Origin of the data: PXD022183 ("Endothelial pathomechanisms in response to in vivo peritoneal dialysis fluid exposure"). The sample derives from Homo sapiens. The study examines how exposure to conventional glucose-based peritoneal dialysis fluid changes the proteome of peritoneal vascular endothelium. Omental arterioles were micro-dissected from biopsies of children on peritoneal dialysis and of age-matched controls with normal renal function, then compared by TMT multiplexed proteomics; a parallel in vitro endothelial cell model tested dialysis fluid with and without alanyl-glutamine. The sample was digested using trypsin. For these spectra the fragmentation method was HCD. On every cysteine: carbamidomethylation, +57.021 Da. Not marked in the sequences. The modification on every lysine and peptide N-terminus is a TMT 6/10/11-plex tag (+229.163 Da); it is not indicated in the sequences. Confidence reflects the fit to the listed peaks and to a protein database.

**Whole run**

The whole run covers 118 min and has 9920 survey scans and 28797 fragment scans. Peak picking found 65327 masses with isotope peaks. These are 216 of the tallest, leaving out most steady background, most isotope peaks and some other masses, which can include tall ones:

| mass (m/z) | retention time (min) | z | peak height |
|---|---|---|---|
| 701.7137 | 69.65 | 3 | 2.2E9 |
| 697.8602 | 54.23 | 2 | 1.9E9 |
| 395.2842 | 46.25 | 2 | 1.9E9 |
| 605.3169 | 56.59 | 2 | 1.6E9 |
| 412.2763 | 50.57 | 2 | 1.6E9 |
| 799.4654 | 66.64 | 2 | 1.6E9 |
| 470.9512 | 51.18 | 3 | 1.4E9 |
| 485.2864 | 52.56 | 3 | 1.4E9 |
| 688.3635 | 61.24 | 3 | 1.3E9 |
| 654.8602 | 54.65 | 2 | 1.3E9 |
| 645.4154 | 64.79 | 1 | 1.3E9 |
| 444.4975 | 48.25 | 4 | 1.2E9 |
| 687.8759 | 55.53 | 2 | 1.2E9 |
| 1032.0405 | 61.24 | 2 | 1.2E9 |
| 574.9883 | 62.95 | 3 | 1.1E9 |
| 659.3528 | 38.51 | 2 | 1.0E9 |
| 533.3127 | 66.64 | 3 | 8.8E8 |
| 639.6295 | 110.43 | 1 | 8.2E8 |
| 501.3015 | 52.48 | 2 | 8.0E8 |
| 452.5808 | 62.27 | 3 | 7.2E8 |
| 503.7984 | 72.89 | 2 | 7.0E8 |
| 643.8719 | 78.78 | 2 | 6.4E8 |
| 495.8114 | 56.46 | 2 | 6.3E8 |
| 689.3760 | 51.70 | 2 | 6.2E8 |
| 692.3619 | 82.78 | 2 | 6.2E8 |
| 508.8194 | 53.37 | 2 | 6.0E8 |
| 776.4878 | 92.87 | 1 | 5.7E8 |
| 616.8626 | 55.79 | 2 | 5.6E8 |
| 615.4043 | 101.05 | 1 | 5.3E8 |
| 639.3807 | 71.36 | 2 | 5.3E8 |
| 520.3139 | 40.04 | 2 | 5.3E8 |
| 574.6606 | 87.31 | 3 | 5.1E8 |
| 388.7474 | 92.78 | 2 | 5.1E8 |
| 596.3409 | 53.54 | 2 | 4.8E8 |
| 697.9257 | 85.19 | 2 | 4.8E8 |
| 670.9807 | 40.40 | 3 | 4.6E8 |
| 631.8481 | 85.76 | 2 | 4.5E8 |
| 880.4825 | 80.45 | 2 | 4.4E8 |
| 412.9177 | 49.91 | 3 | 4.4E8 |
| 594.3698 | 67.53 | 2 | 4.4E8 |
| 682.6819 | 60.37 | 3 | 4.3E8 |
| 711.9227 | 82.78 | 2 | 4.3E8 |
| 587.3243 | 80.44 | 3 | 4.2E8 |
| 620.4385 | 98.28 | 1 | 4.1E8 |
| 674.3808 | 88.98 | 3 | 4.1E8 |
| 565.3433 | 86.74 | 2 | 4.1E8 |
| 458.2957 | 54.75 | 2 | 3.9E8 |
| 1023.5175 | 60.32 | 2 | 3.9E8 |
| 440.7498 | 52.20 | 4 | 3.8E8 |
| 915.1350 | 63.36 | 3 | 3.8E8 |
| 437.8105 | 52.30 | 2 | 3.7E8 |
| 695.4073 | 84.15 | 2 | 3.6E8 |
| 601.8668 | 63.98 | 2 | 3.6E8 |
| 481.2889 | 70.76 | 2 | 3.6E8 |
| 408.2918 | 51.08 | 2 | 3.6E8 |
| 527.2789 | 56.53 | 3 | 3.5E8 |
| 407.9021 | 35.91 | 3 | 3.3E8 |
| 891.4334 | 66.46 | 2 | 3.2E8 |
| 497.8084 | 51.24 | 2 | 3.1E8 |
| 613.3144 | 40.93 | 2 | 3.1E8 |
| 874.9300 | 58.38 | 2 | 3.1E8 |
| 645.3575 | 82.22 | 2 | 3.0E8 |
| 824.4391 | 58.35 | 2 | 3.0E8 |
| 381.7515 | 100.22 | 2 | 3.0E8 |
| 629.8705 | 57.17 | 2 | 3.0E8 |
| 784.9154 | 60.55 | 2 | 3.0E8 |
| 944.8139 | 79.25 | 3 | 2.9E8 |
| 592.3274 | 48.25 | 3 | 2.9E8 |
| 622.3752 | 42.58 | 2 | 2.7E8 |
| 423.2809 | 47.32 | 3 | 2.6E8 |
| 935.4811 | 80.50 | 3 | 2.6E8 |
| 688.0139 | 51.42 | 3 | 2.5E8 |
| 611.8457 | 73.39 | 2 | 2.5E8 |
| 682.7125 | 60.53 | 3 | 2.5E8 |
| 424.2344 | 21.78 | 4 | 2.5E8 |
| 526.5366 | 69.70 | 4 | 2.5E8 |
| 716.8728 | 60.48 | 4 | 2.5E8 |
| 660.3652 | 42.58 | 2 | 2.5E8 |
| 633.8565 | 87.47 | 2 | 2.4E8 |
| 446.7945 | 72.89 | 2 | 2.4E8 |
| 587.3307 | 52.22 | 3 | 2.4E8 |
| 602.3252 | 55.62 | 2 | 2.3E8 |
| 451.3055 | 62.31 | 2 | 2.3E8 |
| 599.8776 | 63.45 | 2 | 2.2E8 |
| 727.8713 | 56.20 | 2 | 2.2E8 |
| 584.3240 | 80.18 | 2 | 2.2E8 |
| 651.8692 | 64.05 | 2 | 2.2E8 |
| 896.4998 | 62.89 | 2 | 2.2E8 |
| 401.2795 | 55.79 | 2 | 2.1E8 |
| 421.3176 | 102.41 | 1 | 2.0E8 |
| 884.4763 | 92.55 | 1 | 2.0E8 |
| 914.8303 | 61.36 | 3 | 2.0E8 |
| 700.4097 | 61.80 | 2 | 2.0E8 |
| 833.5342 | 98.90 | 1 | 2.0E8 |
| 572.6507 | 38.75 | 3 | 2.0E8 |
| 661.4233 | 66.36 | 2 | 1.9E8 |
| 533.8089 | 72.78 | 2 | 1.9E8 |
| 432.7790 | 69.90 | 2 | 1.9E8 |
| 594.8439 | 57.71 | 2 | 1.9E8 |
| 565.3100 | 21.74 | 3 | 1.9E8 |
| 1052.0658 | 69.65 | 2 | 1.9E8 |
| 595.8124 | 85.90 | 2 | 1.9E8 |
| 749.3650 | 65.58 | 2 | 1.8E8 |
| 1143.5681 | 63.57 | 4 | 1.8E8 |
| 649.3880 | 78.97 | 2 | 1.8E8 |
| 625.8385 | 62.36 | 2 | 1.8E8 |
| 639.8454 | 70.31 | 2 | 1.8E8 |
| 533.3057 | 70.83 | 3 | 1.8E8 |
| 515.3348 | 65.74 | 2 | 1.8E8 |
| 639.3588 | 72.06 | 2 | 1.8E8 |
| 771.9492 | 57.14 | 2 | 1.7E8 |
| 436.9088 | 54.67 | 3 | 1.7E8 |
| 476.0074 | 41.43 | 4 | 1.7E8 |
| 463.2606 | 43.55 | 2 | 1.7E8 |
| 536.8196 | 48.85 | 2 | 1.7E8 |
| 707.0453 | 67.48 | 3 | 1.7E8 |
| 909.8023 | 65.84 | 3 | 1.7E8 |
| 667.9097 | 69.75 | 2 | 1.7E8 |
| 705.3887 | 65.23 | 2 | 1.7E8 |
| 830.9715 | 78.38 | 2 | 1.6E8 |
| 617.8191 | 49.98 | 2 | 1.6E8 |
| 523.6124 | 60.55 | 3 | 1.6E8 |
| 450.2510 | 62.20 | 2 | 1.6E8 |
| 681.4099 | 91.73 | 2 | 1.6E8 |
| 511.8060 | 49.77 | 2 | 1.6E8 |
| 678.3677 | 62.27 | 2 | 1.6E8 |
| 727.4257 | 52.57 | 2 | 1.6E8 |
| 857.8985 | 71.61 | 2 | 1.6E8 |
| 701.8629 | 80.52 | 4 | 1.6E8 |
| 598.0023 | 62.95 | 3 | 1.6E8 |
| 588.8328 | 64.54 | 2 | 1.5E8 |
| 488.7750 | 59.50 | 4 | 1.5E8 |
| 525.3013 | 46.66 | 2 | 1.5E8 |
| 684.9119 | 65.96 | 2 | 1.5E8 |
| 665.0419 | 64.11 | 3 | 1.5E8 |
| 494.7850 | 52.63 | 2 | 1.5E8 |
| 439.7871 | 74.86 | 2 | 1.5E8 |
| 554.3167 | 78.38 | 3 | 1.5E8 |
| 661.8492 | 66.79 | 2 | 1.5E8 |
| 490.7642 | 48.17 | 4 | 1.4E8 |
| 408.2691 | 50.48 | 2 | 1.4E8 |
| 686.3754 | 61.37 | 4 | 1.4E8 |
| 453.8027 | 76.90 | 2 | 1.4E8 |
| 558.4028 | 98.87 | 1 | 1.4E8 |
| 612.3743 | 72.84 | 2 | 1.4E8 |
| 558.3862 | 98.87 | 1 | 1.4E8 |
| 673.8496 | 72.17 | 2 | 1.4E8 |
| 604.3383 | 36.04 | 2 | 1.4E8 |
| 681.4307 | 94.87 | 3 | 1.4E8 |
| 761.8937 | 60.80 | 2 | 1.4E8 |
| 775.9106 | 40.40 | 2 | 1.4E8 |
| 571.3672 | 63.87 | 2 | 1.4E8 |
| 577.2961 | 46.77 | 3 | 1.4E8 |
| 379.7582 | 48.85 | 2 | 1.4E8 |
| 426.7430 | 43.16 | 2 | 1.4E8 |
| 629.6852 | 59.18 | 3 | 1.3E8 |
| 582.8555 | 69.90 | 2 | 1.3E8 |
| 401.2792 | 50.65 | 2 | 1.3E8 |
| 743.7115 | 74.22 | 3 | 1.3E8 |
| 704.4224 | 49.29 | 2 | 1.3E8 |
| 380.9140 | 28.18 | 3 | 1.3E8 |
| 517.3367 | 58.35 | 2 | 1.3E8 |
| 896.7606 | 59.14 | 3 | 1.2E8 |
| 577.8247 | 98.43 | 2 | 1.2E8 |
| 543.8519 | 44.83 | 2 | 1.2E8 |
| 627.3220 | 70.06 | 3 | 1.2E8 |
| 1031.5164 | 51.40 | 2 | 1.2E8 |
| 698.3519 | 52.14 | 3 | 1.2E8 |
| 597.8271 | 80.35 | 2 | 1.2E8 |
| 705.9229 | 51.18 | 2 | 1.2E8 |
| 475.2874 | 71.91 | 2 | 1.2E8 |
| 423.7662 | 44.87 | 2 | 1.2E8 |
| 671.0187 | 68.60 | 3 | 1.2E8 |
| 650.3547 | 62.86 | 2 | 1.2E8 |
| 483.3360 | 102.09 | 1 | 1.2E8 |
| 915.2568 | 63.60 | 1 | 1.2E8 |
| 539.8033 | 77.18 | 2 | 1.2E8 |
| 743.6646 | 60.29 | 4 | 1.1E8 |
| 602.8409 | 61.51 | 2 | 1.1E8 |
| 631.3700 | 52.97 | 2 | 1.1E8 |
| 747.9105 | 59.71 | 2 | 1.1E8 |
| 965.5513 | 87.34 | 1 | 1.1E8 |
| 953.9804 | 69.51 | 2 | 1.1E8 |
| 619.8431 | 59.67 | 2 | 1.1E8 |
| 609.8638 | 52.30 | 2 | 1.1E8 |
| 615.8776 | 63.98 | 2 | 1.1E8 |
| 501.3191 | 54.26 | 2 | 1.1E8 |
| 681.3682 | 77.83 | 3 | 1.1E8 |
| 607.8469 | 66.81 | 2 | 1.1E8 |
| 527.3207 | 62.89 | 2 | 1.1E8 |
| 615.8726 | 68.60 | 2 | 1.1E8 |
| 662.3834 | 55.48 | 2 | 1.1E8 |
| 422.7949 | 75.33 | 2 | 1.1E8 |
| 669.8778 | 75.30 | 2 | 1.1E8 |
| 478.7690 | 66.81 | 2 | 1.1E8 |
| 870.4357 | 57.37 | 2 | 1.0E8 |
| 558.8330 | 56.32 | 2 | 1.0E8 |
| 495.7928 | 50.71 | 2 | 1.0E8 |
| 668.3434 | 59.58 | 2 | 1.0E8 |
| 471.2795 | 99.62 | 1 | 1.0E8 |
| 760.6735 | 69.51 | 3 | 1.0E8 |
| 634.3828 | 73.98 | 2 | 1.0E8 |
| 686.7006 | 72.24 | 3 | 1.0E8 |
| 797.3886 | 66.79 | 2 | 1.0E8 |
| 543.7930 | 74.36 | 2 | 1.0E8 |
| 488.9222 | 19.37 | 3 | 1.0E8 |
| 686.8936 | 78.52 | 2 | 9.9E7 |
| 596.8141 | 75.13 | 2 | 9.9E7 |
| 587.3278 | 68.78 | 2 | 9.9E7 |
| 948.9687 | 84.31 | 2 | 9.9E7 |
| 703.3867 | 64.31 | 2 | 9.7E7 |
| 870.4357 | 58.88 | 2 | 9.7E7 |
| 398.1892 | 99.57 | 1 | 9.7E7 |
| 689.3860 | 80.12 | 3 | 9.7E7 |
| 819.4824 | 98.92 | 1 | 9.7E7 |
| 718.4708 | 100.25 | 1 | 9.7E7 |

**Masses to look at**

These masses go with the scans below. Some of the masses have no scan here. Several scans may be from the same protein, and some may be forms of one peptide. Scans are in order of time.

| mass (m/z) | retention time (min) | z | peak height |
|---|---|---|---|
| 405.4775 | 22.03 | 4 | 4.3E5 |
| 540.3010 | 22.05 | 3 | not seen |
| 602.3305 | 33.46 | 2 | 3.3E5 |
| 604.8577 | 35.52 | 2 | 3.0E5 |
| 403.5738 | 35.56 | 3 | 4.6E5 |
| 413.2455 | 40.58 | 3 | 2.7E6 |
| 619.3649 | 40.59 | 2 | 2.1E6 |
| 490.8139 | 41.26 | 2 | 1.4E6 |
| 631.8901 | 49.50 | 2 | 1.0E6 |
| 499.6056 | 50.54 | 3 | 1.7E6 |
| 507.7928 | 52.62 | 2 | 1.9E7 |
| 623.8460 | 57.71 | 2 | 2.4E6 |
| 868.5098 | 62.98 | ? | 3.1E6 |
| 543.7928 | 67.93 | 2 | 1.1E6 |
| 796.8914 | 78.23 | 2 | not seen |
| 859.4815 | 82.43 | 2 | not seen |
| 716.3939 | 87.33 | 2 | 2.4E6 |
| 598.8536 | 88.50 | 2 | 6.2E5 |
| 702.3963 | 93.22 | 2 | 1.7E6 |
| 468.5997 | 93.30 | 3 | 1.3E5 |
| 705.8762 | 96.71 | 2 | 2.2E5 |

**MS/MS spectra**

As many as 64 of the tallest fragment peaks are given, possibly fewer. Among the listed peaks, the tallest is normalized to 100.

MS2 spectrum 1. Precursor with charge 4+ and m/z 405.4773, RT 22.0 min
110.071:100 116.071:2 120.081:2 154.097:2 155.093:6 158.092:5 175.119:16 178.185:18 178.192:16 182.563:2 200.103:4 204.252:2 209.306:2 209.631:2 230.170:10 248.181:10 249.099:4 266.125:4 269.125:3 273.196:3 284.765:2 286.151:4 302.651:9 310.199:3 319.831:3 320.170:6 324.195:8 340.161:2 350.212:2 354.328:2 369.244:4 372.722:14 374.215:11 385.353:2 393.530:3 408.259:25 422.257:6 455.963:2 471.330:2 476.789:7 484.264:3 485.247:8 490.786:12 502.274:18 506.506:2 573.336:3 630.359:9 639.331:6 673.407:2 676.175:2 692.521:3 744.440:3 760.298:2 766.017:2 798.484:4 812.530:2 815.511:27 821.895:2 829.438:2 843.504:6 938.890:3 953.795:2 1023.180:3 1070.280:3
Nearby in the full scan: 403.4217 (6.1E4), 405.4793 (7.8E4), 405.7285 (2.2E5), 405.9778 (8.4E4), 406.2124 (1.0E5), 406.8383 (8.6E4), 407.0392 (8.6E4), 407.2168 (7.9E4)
Hits: {"RFGGPVHHQAQR": "near certain"}
Peaks accounted for:
imm(H)	110.071
a6	815.511
y4	502.274
y1	175.119
b5++	372.722
b7++	490.786
y3	374.215
tag ion	230.170
b4-NH3	630.359
b4++	324.195
y4-NH3	485.247
b6	843.504
y5++	320.170
b6++	422.257
y5	639.331
y1-NH3	158.092
internal QA	200.103
y2-NH3	286.151
internal HQ	266.125
b3-NH3	573.336
b5	744.440
y4-H2O	484.264
imm(F)	120.081

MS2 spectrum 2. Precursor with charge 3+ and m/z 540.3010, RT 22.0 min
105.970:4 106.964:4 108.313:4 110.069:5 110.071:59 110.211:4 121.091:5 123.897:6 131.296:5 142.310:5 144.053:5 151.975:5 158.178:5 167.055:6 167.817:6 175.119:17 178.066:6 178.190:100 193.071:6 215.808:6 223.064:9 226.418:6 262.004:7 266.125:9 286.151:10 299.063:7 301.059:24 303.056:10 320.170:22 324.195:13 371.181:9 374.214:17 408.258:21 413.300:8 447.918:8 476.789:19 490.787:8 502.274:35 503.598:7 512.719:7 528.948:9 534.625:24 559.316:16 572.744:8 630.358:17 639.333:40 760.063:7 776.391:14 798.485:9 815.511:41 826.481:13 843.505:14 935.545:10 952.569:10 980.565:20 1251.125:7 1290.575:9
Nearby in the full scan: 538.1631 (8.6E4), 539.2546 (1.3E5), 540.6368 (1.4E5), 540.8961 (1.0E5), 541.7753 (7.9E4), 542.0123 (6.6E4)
Same neutral mass as scan 1, in a different charge state and at about the same time. The peaks in common include that scan's b4++, b6, b7++, y1, y3, y4, y5 and y5++.
Hits: {"RFGGPVHHQAQR": "near certain"}
Peaks accounted for:
imm(H)	110.071
a6	815.511
y5	639.333
y4	502.274
precursor-NH3+++	534.625
y5++	320.170
b7	980.565
y3	374.214
b4-NH3	630.358
y1	175.119
b8++	559.316
b6	843.505
y6	776.391
b4++	324.195
b6-NH3	826.481
a7	952.569
y2-NH3	286.151
internal HQ	266.125
b7++	490.787

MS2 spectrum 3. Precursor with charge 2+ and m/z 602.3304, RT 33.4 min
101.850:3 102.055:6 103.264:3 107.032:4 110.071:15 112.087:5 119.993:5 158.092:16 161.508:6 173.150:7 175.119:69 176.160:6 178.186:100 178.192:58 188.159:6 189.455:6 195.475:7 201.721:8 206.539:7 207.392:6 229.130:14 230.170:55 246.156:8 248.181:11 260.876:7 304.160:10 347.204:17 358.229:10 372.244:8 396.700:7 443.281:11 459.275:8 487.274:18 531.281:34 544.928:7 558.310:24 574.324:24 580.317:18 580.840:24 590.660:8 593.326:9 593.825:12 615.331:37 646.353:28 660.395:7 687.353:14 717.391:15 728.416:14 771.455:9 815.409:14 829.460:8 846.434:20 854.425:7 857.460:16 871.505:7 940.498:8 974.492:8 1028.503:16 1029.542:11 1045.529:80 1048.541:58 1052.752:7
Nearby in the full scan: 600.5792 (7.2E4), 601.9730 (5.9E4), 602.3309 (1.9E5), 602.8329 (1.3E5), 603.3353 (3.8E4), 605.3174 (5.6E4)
Hits: {"QEQLETAR": "near certain"}
Peaks accounted for:
y1	175.119
tag ion	230.170
b3	615.331
y7	846.434
b2	487.274
y3	347.204
b5	857.460
y1-NH3	158.092
y6	717.391
y2-NH3	229.130
b4	728.416
precursor-NH3++	593.825
b7	1029.542
b1	358.229
precursor-H2O++	593.326
a2	459.275
a5	829.460
y2	246.156
b6-H2O	940.498
imm(E)	102.055
imm(R-NH3)	112.087

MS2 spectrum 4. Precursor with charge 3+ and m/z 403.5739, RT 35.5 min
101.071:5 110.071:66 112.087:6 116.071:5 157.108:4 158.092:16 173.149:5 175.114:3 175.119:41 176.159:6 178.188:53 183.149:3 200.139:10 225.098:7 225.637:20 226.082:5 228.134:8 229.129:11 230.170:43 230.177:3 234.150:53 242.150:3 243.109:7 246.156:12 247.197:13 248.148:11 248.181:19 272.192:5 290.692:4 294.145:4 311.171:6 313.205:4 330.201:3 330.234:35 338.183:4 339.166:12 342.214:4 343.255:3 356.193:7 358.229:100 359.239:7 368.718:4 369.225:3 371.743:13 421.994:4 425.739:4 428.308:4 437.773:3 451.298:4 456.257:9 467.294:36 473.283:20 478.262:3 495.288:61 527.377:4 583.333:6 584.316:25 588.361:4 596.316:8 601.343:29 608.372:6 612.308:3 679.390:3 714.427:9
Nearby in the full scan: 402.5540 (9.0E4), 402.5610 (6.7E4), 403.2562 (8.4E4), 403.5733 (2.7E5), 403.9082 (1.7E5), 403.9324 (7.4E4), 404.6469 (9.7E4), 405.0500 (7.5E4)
Hits: {"QHLQNLAR": "near certain"}
Peaks accounted for:
b1	358.229
imm(H)	110.071
b2	495.288
tag ion	230.170
y1	175.119
a2	467.294
a1	330.234
y5	601.343
y5-NH3	584.316
y4	473.283
y1-NH3	158.092
y2	246.156
b2++	248.148
y2-NH3	229.129
internal NL-CO	200.139
y6	714.427
y4-NH3	456.257
internal NL	228.134
y3	359.239
internal LQN	356.193
internal QN	243.109
b3	608.372
imm(R-NH3)	112.087
imm(Q)	101.071
y1-H2O	157.108
b4++	368.718
y3-NH3	342.214
b5++	425.739
b2-NH3	478.262
internal LQ	242.150

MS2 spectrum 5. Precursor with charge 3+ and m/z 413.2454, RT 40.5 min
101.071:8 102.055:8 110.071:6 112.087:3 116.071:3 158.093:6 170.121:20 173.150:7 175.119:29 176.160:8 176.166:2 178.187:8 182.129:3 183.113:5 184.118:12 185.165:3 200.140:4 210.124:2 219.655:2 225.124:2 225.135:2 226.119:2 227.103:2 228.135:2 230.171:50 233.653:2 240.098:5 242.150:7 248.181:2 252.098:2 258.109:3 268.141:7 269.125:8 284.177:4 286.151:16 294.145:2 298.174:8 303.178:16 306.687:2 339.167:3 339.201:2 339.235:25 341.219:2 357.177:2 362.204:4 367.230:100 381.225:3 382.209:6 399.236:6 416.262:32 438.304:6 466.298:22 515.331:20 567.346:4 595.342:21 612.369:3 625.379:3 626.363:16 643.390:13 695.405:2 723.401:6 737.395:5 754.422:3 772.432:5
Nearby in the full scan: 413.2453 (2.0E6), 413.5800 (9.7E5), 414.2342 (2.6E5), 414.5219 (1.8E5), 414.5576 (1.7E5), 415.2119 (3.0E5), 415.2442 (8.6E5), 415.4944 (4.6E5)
Hits: {"HVEQVLQR": "near certain"}
Peaks accounted for:
b1	367.230
tag ion	230.171
y3	416.262
y1	175.119
a1	339.235
b2	466.298
b3	595.342
y4	515.331
y2-NH3	286.151
y5-NH3	626.363
y2	303.178
y5	643.390
b1++	184.118
imm(E)	102.055
b3++	298.174
imm(Q)	101.071
internal LQ	242.150
imm(H)	110.071
y1-NH3	158.093
b4	723.401
a2	438.304
y3-NH3	399.236
y6	772.432
internal EQ-H2O	240.098
a3	567.346
b4++	362.204
internal QV-CO	200.140
y6-H2O	754.422
internal VEQ-H2O	339.167
internal EQ	258.109
imm(R-NH3)	112.087
b2++	233.653
internal VEQ	357.177
internal QVL	341.219
internal QV	228.135
a4	695.405

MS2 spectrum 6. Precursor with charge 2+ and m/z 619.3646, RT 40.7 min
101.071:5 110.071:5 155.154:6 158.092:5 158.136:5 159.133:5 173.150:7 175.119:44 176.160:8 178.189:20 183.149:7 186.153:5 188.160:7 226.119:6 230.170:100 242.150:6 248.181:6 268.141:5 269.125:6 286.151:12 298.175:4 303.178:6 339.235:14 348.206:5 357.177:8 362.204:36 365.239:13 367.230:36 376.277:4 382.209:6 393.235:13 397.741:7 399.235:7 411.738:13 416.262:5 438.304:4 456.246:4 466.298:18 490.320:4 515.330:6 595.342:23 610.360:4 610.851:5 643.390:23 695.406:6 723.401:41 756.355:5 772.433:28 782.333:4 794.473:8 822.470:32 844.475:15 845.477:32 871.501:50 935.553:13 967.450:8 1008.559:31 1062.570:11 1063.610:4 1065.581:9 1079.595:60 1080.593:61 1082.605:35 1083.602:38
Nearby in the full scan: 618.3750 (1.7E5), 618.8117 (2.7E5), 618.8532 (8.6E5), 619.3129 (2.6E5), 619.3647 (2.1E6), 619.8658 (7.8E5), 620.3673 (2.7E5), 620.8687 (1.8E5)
The same neutral mass as scan 5, in a different charge state and at about the same time. The peaks in common include that scan's b4, b4++, y1, y2, y3, y4, y5 and y6.
Hits: {"HVEQVLQR": "near certain"}
Peaks accounted for:
tag ion	230.170
y7	871.501
y1	175.119
b4	723.401
b4++	362.204
b1	367.230
b5	822.470
y6	772.433
b3	595.342
y5	643.390
b2	466.298
a1	339.235
b5++	411.738
b6	935.553
y2-NH3	286.151
a5	794.473
internal VEQ	357.177
y3-NH3	399.235
internal LQ	242.150
y2	303.178
a4	695.406
y4	515.330
imm(Q)	101.071
y1-NH3	158.092
imm(H)	110.071
precursor-NH3++	610.851
y3	416.262
a2	438.304
b7	1063.610
precursor-H2O++	610.360
internal VEQV	456.246

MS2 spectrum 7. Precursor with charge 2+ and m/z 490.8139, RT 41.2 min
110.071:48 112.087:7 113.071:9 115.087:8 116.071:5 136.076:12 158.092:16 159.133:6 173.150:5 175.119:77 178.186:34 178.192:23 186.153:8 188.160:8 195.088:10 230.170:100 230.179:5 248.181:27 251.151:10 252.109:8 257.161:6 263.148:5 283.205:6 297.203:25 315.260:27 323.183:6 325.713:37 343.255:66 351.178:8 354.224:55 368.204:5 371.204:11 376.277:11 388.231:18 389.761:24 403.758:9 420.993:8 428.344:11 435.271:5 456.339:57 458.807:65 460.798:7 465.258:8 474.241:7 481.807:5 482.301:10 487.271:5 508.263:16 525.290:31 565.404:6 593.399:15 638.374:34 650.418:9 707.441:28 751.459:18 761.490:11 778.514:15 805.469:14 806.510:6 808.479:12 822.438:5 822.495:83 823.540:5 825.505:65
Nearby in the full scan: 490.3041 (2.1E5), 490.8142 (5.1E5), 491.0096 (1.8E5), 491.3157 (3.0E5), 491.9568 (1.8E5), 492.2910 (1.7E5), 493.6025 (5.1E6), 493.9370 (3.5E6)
Hits: {"LIHGGVR": "near certain"}
Peaks accounted for:
tag ion	230.170
y1	175.119
b1	343.255
b2	456.339
b5++	354.224
imm(H)	110.071
b4++	325.713
y6	638.374
y5	525.290
b5	707.441
a1	315.260
y4	388.231
y5-NH3	508.263
y1-NH3	158.092
a6	778.514
b3	593.399
y4-NH3	371.204
a2	428.344
internal IH	251.151
precursor-NH3++	482.301
internal HG	195.088
b4	650.418
b6++	403.758
internal HGG	252.109
internal HGGV	351.178
imm(R-NH3)	112.087
a3	565.404
y2-NH3	257.161
b6	806.510
precursor-H2O++	481.807
y5++	263.148

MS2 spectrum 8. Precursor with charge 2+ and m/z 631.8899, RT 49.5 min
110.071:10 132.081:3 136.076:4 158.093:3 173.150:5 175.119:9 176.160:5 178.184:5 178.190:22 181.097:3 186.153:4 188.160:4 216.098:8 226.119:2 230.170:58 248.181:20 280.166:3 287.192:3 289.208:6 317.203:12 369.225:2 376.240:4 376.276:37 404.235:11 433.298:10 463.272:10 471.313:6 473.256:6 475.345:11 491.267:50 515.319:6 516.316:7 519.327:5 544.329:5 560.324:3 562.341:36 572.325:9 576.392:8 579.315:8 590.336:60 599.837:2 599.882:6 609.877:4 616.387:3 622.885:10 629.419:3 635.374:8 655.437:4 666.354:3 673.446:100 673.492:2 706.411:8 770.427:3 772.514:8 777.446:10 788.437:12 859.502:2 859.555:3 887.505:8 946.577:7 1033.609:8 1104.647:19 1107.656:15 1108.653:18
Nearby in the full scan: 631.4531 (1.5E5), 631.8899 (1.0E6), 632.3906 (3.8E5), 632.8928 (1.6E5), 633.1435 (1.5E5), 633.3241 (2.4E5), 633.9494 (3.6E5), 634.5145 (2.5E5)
Hits: {"SSSVPTVK": "near certain"}
Peaks accounted for:
y4	673.446
b4	590.336
tag ion	230.170
b3	491.267
y1	376.276
a4	562.341
b1	317.203
b6	788.437
y2	475.345
b2	404.235
a3	463.272
precursor-H2O++	622.885
b4-H2O	572.325
b7	887.505
y5	772.514
y3	576.392
y7	946.577
a1	289.208
b3-H2O	473.256
y4-H2O	655.437
a2	376.240
b6-H2O	770.427

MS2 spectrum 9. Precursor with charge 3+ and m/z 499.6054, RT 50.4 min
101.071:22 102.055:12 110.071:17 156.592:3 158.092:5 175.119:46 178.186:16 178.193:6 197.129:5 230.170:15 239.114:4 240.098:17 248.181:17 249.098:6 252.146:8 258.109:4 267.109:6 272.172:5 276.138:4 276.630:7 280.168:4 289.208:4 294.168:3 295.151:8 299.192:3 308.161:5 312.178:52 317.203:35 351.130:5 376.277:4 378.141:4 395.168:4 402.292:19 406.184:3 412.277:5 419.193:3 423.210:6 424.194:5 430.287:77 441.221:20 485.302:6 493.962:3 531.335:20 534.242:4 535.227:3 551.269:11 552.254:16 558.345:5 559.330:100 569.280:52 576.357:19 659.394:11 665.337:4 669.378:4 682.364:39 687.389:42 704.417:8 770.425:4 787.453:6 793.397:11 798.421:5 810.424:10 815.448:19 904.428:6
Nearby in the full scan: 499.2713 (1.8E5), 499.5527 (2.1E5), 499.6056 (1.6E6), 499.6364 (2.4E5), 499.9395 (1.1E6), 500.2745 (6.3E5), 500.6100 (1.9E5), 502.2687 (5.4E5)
Hits: {"SLEQQLQEHR": "near certain"}
Peaks accounted for:
b3	559.330
b2	430.287
y2	312.178
y4	569.280
y1	175.119
b4	687.389
y5	682.364
b1	317.203
imm(Q)	101.071
y3	441.221
a3	531.335
b5	815.448
a2	402.292
internal EQ-H2O	240.098
imm(H)	110.071
y4-NH3	552.254
tag ion	230.170
imm(E)	102.055
a4	659.394
y6-NH3	793.397
y4-H2O	551.269
y6	810.424
y2-NH3	295.151
y4-NH3++	276.630
internal EH-H2O	249.098
a5	787.453
internal EH	267.109
y3-H2O	423.210
y1-NH3	158.092
b5-NH3	798.421
y3-NH3	424.194
b2-H2O	412.277
b4-H2O	669.378
y5-NH3	665.337
internal QEH	395.168
internal EQ	258.109
y4-H2O++	276.138
a1	289.208
internal EH-CO	239.114
y2++	156.592
y2-H2O	294.168

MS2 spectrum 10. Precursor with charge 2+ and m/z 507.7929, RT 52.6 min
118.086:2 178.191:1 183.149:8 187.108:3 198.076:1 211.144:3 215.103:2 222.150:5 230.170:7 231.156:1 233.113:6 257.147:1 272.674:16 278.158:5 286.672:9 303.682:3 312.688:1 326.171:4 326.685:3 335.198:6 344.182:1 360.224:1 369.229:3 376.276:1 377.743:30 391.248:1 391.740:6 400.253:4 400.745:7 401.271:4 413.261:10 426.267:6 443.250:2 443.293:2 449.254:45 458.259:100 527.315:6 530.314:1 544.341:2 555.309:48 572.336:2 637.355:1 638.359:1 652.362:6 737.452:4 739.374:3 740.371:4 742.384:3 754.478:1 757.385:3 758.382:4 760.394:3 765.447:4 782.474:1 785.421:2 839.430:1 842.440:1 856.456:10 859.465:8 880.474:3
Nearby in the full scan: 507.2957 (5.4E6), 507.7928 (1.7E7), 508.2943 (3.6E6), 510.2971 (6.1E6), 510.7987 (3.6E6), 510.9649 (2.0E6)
Hits: {"GREPIDV": "near certain"}
Peaks accounted for:
b3-NH3	555.309
b6++	449.254
tag ion	230.170
b4-NH3	652.362
b4++	335.198
b5++	391.740
b2-NH3	426.267
y2	233.113
internal PID	326.171
b5-NH3	765.447
b6-NH3	880.474
b4-NH3++	326.685
y4	443.250
b2	443.293
y1	118.086
a3	544.341
b3	572.336
y2-H2O	215.103
a5	754.478
b5	782.474

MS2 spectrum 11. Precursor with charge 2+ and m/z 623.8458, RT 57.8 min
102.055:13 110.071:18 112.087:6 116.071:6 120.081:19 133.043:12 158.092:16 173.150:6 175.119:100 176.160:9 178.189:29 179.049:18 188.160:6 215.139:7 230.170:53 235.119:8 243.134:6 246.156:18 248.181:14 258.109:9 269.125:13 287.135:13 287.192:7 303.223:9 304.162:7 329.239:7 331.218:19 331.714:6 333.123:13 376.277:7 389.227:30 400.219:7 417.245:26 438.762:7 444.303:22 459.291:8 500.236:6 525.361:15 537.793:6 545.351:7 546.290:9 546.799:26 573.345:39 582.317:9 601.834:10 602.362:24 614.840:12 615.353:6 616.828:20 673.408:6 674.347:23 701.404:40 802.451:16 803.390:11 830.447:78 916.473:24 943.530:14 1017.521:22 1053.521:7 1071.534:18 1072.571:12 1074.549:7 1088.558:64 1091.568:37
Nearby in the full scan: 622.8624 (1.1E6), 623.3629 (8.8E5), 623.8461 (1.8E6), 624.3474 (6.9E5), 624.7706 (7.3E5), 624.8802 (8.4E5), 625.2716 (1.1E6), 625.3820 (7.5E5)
Hits: {"TLEQEIER": "near certain"}
Peaks accounted for:
y1	175.119
b5	830.447
tag ion	230.170
b4	701.404
b3	573.345
y3	417.245
y7	916.473
y5	674.347
b2	444.303
b1	331.218
a5	802.451
y1-NH3	158.092
b6	943.530
imm(E)	102.055
y2-NH3	287.135
b7	1072.571
precursor-H2O++	614.840
y6	803.390
internal EQ	258.109
y4	546.290
a1	303.223
internal LE-CO	215.139
a3	545.351
y2	304.162
y3-NH3	400.219
imm(R-NH3)	112.087
internal LE	243.134
a4	673.408
internal LEQE	500.236

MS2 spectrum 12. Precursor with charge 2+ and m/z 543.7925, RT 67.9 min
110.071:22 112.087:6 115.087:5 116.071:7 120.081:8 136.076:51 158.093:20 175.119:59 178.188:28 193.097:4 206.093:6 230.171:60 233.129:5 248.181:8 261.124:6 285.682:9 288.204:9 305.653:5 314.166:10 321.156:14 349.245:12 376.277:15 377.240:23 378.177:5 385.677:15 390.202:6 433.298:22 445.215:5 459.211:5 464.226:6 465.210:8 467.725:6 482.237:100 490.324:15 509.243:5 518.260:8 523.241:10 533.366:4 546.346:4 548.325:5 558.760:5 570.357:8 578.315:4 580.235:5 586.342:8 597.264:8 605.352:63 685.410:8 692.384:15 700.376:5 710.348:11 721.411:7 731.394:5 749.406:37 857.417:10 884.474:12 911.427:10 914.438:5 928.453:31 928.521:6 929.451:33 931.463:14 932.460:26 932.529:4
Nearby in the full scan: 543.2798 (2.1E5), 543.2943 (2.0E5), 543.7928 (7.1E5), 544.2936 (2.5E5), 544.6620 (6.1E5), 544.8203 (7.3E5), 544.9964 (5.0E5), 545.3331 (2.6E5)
Hits: {"EFVSGYR": "toss-up"}
Peaks accounted for:
y4	482.237
b3	605.352
tag ion	230.171
y1	175.119
imm(Y)	136.076
b5	749.406
y1-NH3	158.093
b4	692.384
y2-NH3	321.156
imm(F)	120.081
y4-NH3	465.210
a5	721.411
y4-H2O	464.226
imm(R-NH3)	112.087
y3-NH3	378.177
b5-H2O	731.394

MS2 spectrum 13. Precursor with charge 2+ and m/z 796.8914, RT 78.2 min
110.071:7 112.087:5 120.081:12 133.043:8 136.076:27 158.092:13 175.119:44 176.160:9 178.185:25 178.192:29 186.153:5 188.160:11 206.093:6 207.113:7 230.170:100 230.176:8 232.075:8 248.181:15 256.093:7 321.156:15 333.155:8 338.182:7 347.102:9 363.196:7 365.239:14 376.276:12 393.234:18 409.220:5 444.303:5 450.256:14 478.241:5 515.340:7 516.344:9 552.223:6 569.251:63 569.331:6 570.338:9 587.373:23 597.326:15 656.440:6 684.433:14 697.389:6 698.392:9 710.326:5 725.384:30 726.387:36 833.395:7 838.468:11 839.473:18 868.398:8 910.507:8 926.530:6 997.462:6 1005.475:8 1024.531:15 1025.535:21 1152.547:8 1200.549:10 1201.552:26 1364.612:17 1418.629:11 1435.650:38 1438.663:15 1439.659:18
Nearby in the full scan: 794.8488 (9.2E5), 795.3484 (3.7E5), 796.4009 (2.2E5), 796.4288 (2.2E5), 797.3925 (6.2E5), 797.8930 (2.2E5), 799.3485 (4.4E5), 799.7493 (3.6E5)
Hits: {"YGFQIADCAYR": "near certain"}
Peaks accounted for:
tag ion	230.170
y4	569.251
y1	175.119
b4	725.384
imm(Y)	136.076
b1	393.234
y2-NH3	321.156
b7	1024.531
b3	597.326
a1	365.239
b2	450.256
y1-NH3	158.092
imm(F)	120.081
b5	838.468
y10	1200.549
internal ADC	347.102
y7	868.398
imm(C(cam))	133.043
internal GFQ	333.155
y2	338.182
a4	697.389
a3	569.331
y4-NH3	552.223
y3	409.220
imm(R-NH3)	112.087

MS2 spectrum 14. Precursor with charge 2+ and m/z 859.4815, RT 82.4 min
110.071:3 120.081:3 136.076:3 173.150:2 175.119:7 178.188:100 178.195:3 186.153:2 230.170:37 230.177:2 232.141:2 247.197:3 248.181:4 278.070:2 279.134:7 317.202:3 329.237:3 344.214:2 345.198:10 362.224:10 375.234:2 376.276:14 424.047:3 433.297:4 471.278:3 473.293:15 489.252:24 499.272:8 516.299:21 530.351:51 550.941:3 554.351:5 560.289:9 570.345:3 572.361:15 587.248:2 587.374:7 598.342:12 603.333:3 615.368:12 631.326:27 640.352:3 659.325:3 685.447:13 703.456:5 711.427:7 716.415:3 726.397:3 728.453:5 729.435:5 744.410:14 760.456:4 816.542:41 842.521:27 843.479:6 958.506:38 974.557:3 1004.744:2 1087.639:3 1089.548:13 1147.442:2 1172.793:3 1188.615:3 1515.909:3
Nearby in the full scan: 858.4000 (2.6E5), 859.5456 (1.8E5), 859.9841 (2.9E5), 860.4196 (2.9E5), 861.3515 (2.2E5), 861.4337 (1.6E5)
Hits: {"SGDAAIVDMVPGK": "near certain"}
Peaks accounted for:
y3	530.351
b8	958.506
tag ion	230.170
b5	631.326
b3	489.252
b6	744.410
y1	376.276
b9	1089.548
b4	560.289
b7	843.479
y2	433.297
y5	760.456
y7	974.557
a6	716.415
a5	603.333
b1	317.202
b6-H2O	726.397
y8	1087.639
b10	1188.615

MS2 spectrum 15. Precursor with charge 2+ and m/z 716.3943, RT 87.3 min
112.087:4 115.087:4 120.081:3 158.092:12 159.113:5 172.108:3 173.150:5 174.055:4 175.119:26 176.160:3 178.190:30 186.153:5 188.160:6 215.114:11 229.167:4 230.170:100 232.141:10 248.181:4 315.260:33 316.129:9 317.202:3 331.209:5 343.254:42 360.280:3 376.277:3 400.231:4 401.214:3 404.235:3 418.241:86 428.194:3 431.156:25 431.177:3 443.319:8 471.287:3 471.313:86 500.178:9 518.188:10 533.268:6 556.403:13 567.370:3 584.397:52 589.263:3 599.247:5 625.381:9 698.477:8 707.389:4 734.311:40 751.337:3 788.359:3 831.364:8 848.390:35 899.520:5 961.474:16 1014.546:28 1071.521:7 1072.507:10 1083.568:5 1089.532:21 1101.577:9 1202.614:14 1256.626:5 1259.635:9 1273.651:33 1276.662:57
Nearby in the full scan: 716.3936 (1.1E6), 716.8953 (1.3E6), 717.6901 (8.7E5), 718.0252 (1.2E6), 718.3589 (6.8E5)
Hits: {"IQLPW[Dioxidation]DSVGR": "very likely"}
Peaks accounted for:
tag ion	230.170
y4	418.241
b2	471.313
b3	584.397
b1	343.254
y6-NH3	734.311
y7	848.390
a1	315.260
b6	1014.546
y1	175.119
internal PW[Dioxidation]D	431.156
y9	1089.532
y8	961.474
a3	556.403
y1-NH3	158.092
y2-NH3	215.114
internal PW[Dioxidation]DS	518.188
y9-NH3	1072.507
y2	232.141
b7	1101.577
internal PW[Dioxidation]	316.129
a2	443.319
y7-NH3	831.364
y9-H2O	1071.521
y5	533.268
b5	899.520
b7-H2O	1083.568
y3	331.209
precursor-H2O++	707.389
y4-H2O	400.231
imm(R-NH3)	112.087
y6	751.337
y4-NH3	401.214
b3-NH3	567.370

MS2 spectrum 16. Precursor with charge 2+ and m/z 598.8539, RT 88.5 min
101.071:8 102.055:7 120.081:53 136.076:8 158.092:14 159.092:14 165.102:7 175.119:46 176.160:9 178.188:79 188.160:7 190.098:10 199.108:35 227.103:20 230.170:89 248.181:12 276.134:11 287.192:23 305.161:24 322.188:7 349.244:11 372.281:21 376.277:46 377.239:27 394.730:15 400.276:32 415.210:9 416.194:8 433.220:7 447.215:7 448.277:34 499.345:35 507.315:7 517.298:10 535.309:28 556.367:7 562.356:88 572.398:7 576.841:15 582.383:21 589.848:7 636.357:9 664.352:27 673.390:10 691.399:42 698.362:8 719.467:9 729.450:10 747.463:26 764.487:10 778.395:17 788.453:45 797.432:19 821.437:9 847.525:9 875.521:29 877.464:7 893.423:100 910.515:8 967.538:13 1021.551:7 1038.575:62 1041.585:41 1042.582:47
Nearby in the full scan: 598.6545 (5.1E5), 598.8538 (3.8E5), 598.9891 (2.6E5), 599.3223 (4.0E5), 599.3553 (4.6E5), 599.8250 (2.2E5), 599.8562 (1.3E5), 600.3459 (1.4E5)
Hits: {"GIVTFQFR": "near certain"}
Peaks accounted for:
tag ion	230.170
imm(F)	120.081
y1	175.119
b3	499.345
b2	400.276
b6	875.521
b5	747.463
y2-NH3	305.161
b1	287.192
b4-H2O	582.383
a2	372.281
y6	797.432
y1-NH3	158.092
b5-H2O	729.450
a5	719.467
a6	847.525
y7	910.515
imm(Q)	101.071
y5	698.362
y2	322.188
precursor-H2O++	589.848
y3-NH3	433.220

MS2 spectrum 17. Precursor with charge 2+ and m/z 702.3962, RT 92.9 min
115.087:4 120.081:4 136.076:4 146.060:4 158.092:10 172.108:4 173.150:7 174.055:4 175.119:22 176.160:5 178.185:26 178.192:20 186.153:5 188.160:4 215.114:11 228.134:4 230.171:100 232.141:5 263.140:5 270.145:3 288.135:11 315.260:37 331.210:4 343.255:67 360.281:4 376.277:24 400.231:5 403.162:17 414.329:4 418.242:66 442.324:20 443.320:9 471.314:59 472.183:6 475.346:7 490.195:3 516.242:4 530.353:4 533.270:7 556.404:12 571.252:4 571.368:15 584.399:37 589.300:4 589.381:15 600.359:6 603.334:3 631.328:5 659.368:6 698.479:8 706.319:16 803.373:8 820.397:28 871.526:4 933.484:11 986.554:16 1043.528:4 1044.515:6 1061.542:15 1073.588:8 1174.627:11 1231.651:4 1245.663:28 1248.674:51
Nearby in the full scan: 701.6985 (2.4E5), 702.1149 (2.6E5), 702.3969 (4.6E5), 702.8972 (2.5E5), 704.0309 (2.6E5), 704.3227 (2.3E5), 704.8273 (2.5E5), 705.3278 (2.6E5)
Compared with scan 15, the neutral mass is about 28.00 Da lighter. Recurring here: scan 15's b1, b2, b3, y1, y2, y3, y4 and y5. Shifted by that mass: that scan's b5 to 871.526, b6 to 986.554, b7 to 1073.588, y7 to 820.397, y8 to 933.484.
Hits: {"IQLPW[Trp->Kynurenin]DSVGR": "very likely"}
Peaks accounted for:
tag ion	230.171
b1	343.255
y4	418.242
b2	471.314
b3	584.399
a1	315.260
y7	820.397
y1	175.119
internal PW[Trp->Kynurenin]D	403.162
y6-NH3	706.319
b6	986.554
y9	1061.542
a3	556.404
internal PW[Trp->Kynurenin]	288.135
y8	933.484
y2-NH3	215.114
y1-NH3	158.092
a2	443.320
y7-NH3	803.373
b7	1073.588
y5	533.270
y9-NH3	1044.515
y4-H2O	400.231
y2	232.141
b5	871.526
y5-NH3	516.242
y3	331.210
y9-H2O	1043.528
internal PW[Trp->Kynurenin]DS	490.195

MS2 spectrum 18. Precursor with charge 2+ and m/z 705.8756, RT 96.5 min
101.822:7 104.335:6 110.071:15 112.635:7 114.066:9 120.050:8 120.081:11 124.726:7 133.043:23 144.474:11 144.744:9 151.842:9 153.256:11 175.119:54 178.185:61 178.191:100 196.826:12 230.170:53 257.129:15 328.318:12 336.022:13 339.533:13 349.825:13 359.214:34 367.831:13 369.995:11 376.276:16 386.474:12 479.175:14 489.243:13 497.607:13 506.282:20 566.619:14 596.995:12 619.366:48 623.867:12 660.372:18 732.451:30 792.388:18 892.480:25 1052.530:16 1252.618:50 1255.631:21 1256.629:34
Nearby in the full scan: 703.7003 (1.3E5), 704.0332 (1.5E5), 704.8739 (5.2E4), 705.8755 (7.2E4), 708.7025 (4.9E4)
Hits: {"EFILCCLAR": "near certain"}
Peaks accounted for:
y1	175.119
tag ion	230.170
b3	619.366
b1	359.214
b4	732.451
b5	892.480
imm(C(cam))	133.043
b2	506.282
y6	792.388
imm(F)	120.081

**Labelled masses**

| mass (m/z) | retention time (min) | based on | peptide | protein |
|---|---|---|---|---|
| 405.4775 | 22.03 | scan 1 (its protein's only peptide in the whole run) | RFGGPVHHQAQR | ELAVL1 (rests on one peptide) |
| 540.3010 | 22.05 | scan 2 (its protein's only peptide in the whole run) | RFGGPVHHQAQR | ELAVL1 (rests on one peptide) |
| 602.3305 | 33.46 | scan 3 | QEQLETAR | GPD2 |
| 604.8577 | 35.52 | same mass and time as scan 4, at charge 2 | QHLQNLAR | SIK2 |
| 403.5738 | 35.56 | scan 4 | QHLQNLAR | SIK2 |
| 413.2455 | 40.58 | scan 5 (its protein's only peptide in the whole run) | HVEQVLQR | PTPN23 (rests on one peptide) |
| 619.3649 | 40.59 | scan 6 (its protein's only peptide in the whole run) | HVEQVLQR | PTPN23 (rests on one peptide) |
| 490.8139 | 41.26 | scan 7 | LIHGGVR | GPD2 |
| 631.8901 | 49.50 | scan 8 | SSSVPTVK | ALDH6A1 |
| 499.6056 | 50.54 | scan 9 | SLEQQLQEHR | SIK2 |
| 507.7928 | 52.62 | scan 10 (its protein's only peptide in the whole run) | GREPIDV | LAMTOR4 (rests on one peptide) |
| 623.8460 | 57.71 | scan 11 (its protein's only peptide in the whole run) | TLEQEIER | DNAJC17 (rests on one peptide) |
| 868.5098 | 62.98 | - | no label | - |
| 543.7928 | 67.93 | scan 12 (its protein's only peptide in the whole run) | EFVSGYR (only a guess) | ZMYND15, if the peptide is right (rests on one peptide) |
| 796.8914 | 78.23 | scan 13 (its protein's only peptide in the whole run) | YGFQIADCAYR | ISLR (rests on one peptide) |
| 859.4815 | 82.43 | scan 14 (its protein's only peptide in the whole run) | SGDAAIVDMVPGK | EEF1A1 (or a close relative) (rests on one peptide) |
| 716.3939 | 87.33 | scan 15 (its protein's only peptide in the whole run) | IQLPW[Dioxidation]DSVGR | HMGCS2 (rests on one peptide) |
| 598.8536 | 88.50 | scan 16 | GIVTFQFR | MGAT1 |
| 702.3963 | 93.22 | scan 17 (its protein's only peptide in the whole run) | IQLPW[Trp->Kynurenin]DSVGR | HMGCS2 (rests on one peptide) |
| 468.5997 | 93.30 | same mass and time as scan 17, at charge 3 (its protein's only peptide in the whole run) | IQLPW[Trp->Kynurenin]DSVGR | HMGCS2 (rests on one peptide) |
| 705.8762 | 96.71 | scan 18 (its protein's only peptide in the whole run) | EFILCCLAR | NRBP2 (rests on one peptide) |

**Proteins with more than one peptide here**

- Scans 3 and 7: 2 peptides of Glycerol-3-phosphate dehydrogenase, mitochondrial (GPD2, P43304). These scans cover residues 114-120 and 589-596 of its 727 residues.
- Scans 4 and 9: 2 peptides of Serine/threonine-protein kinase SIK2 (SIK2, Q9H0K1). These scans cover residues 600-607 and 707-716 of its 926 residues.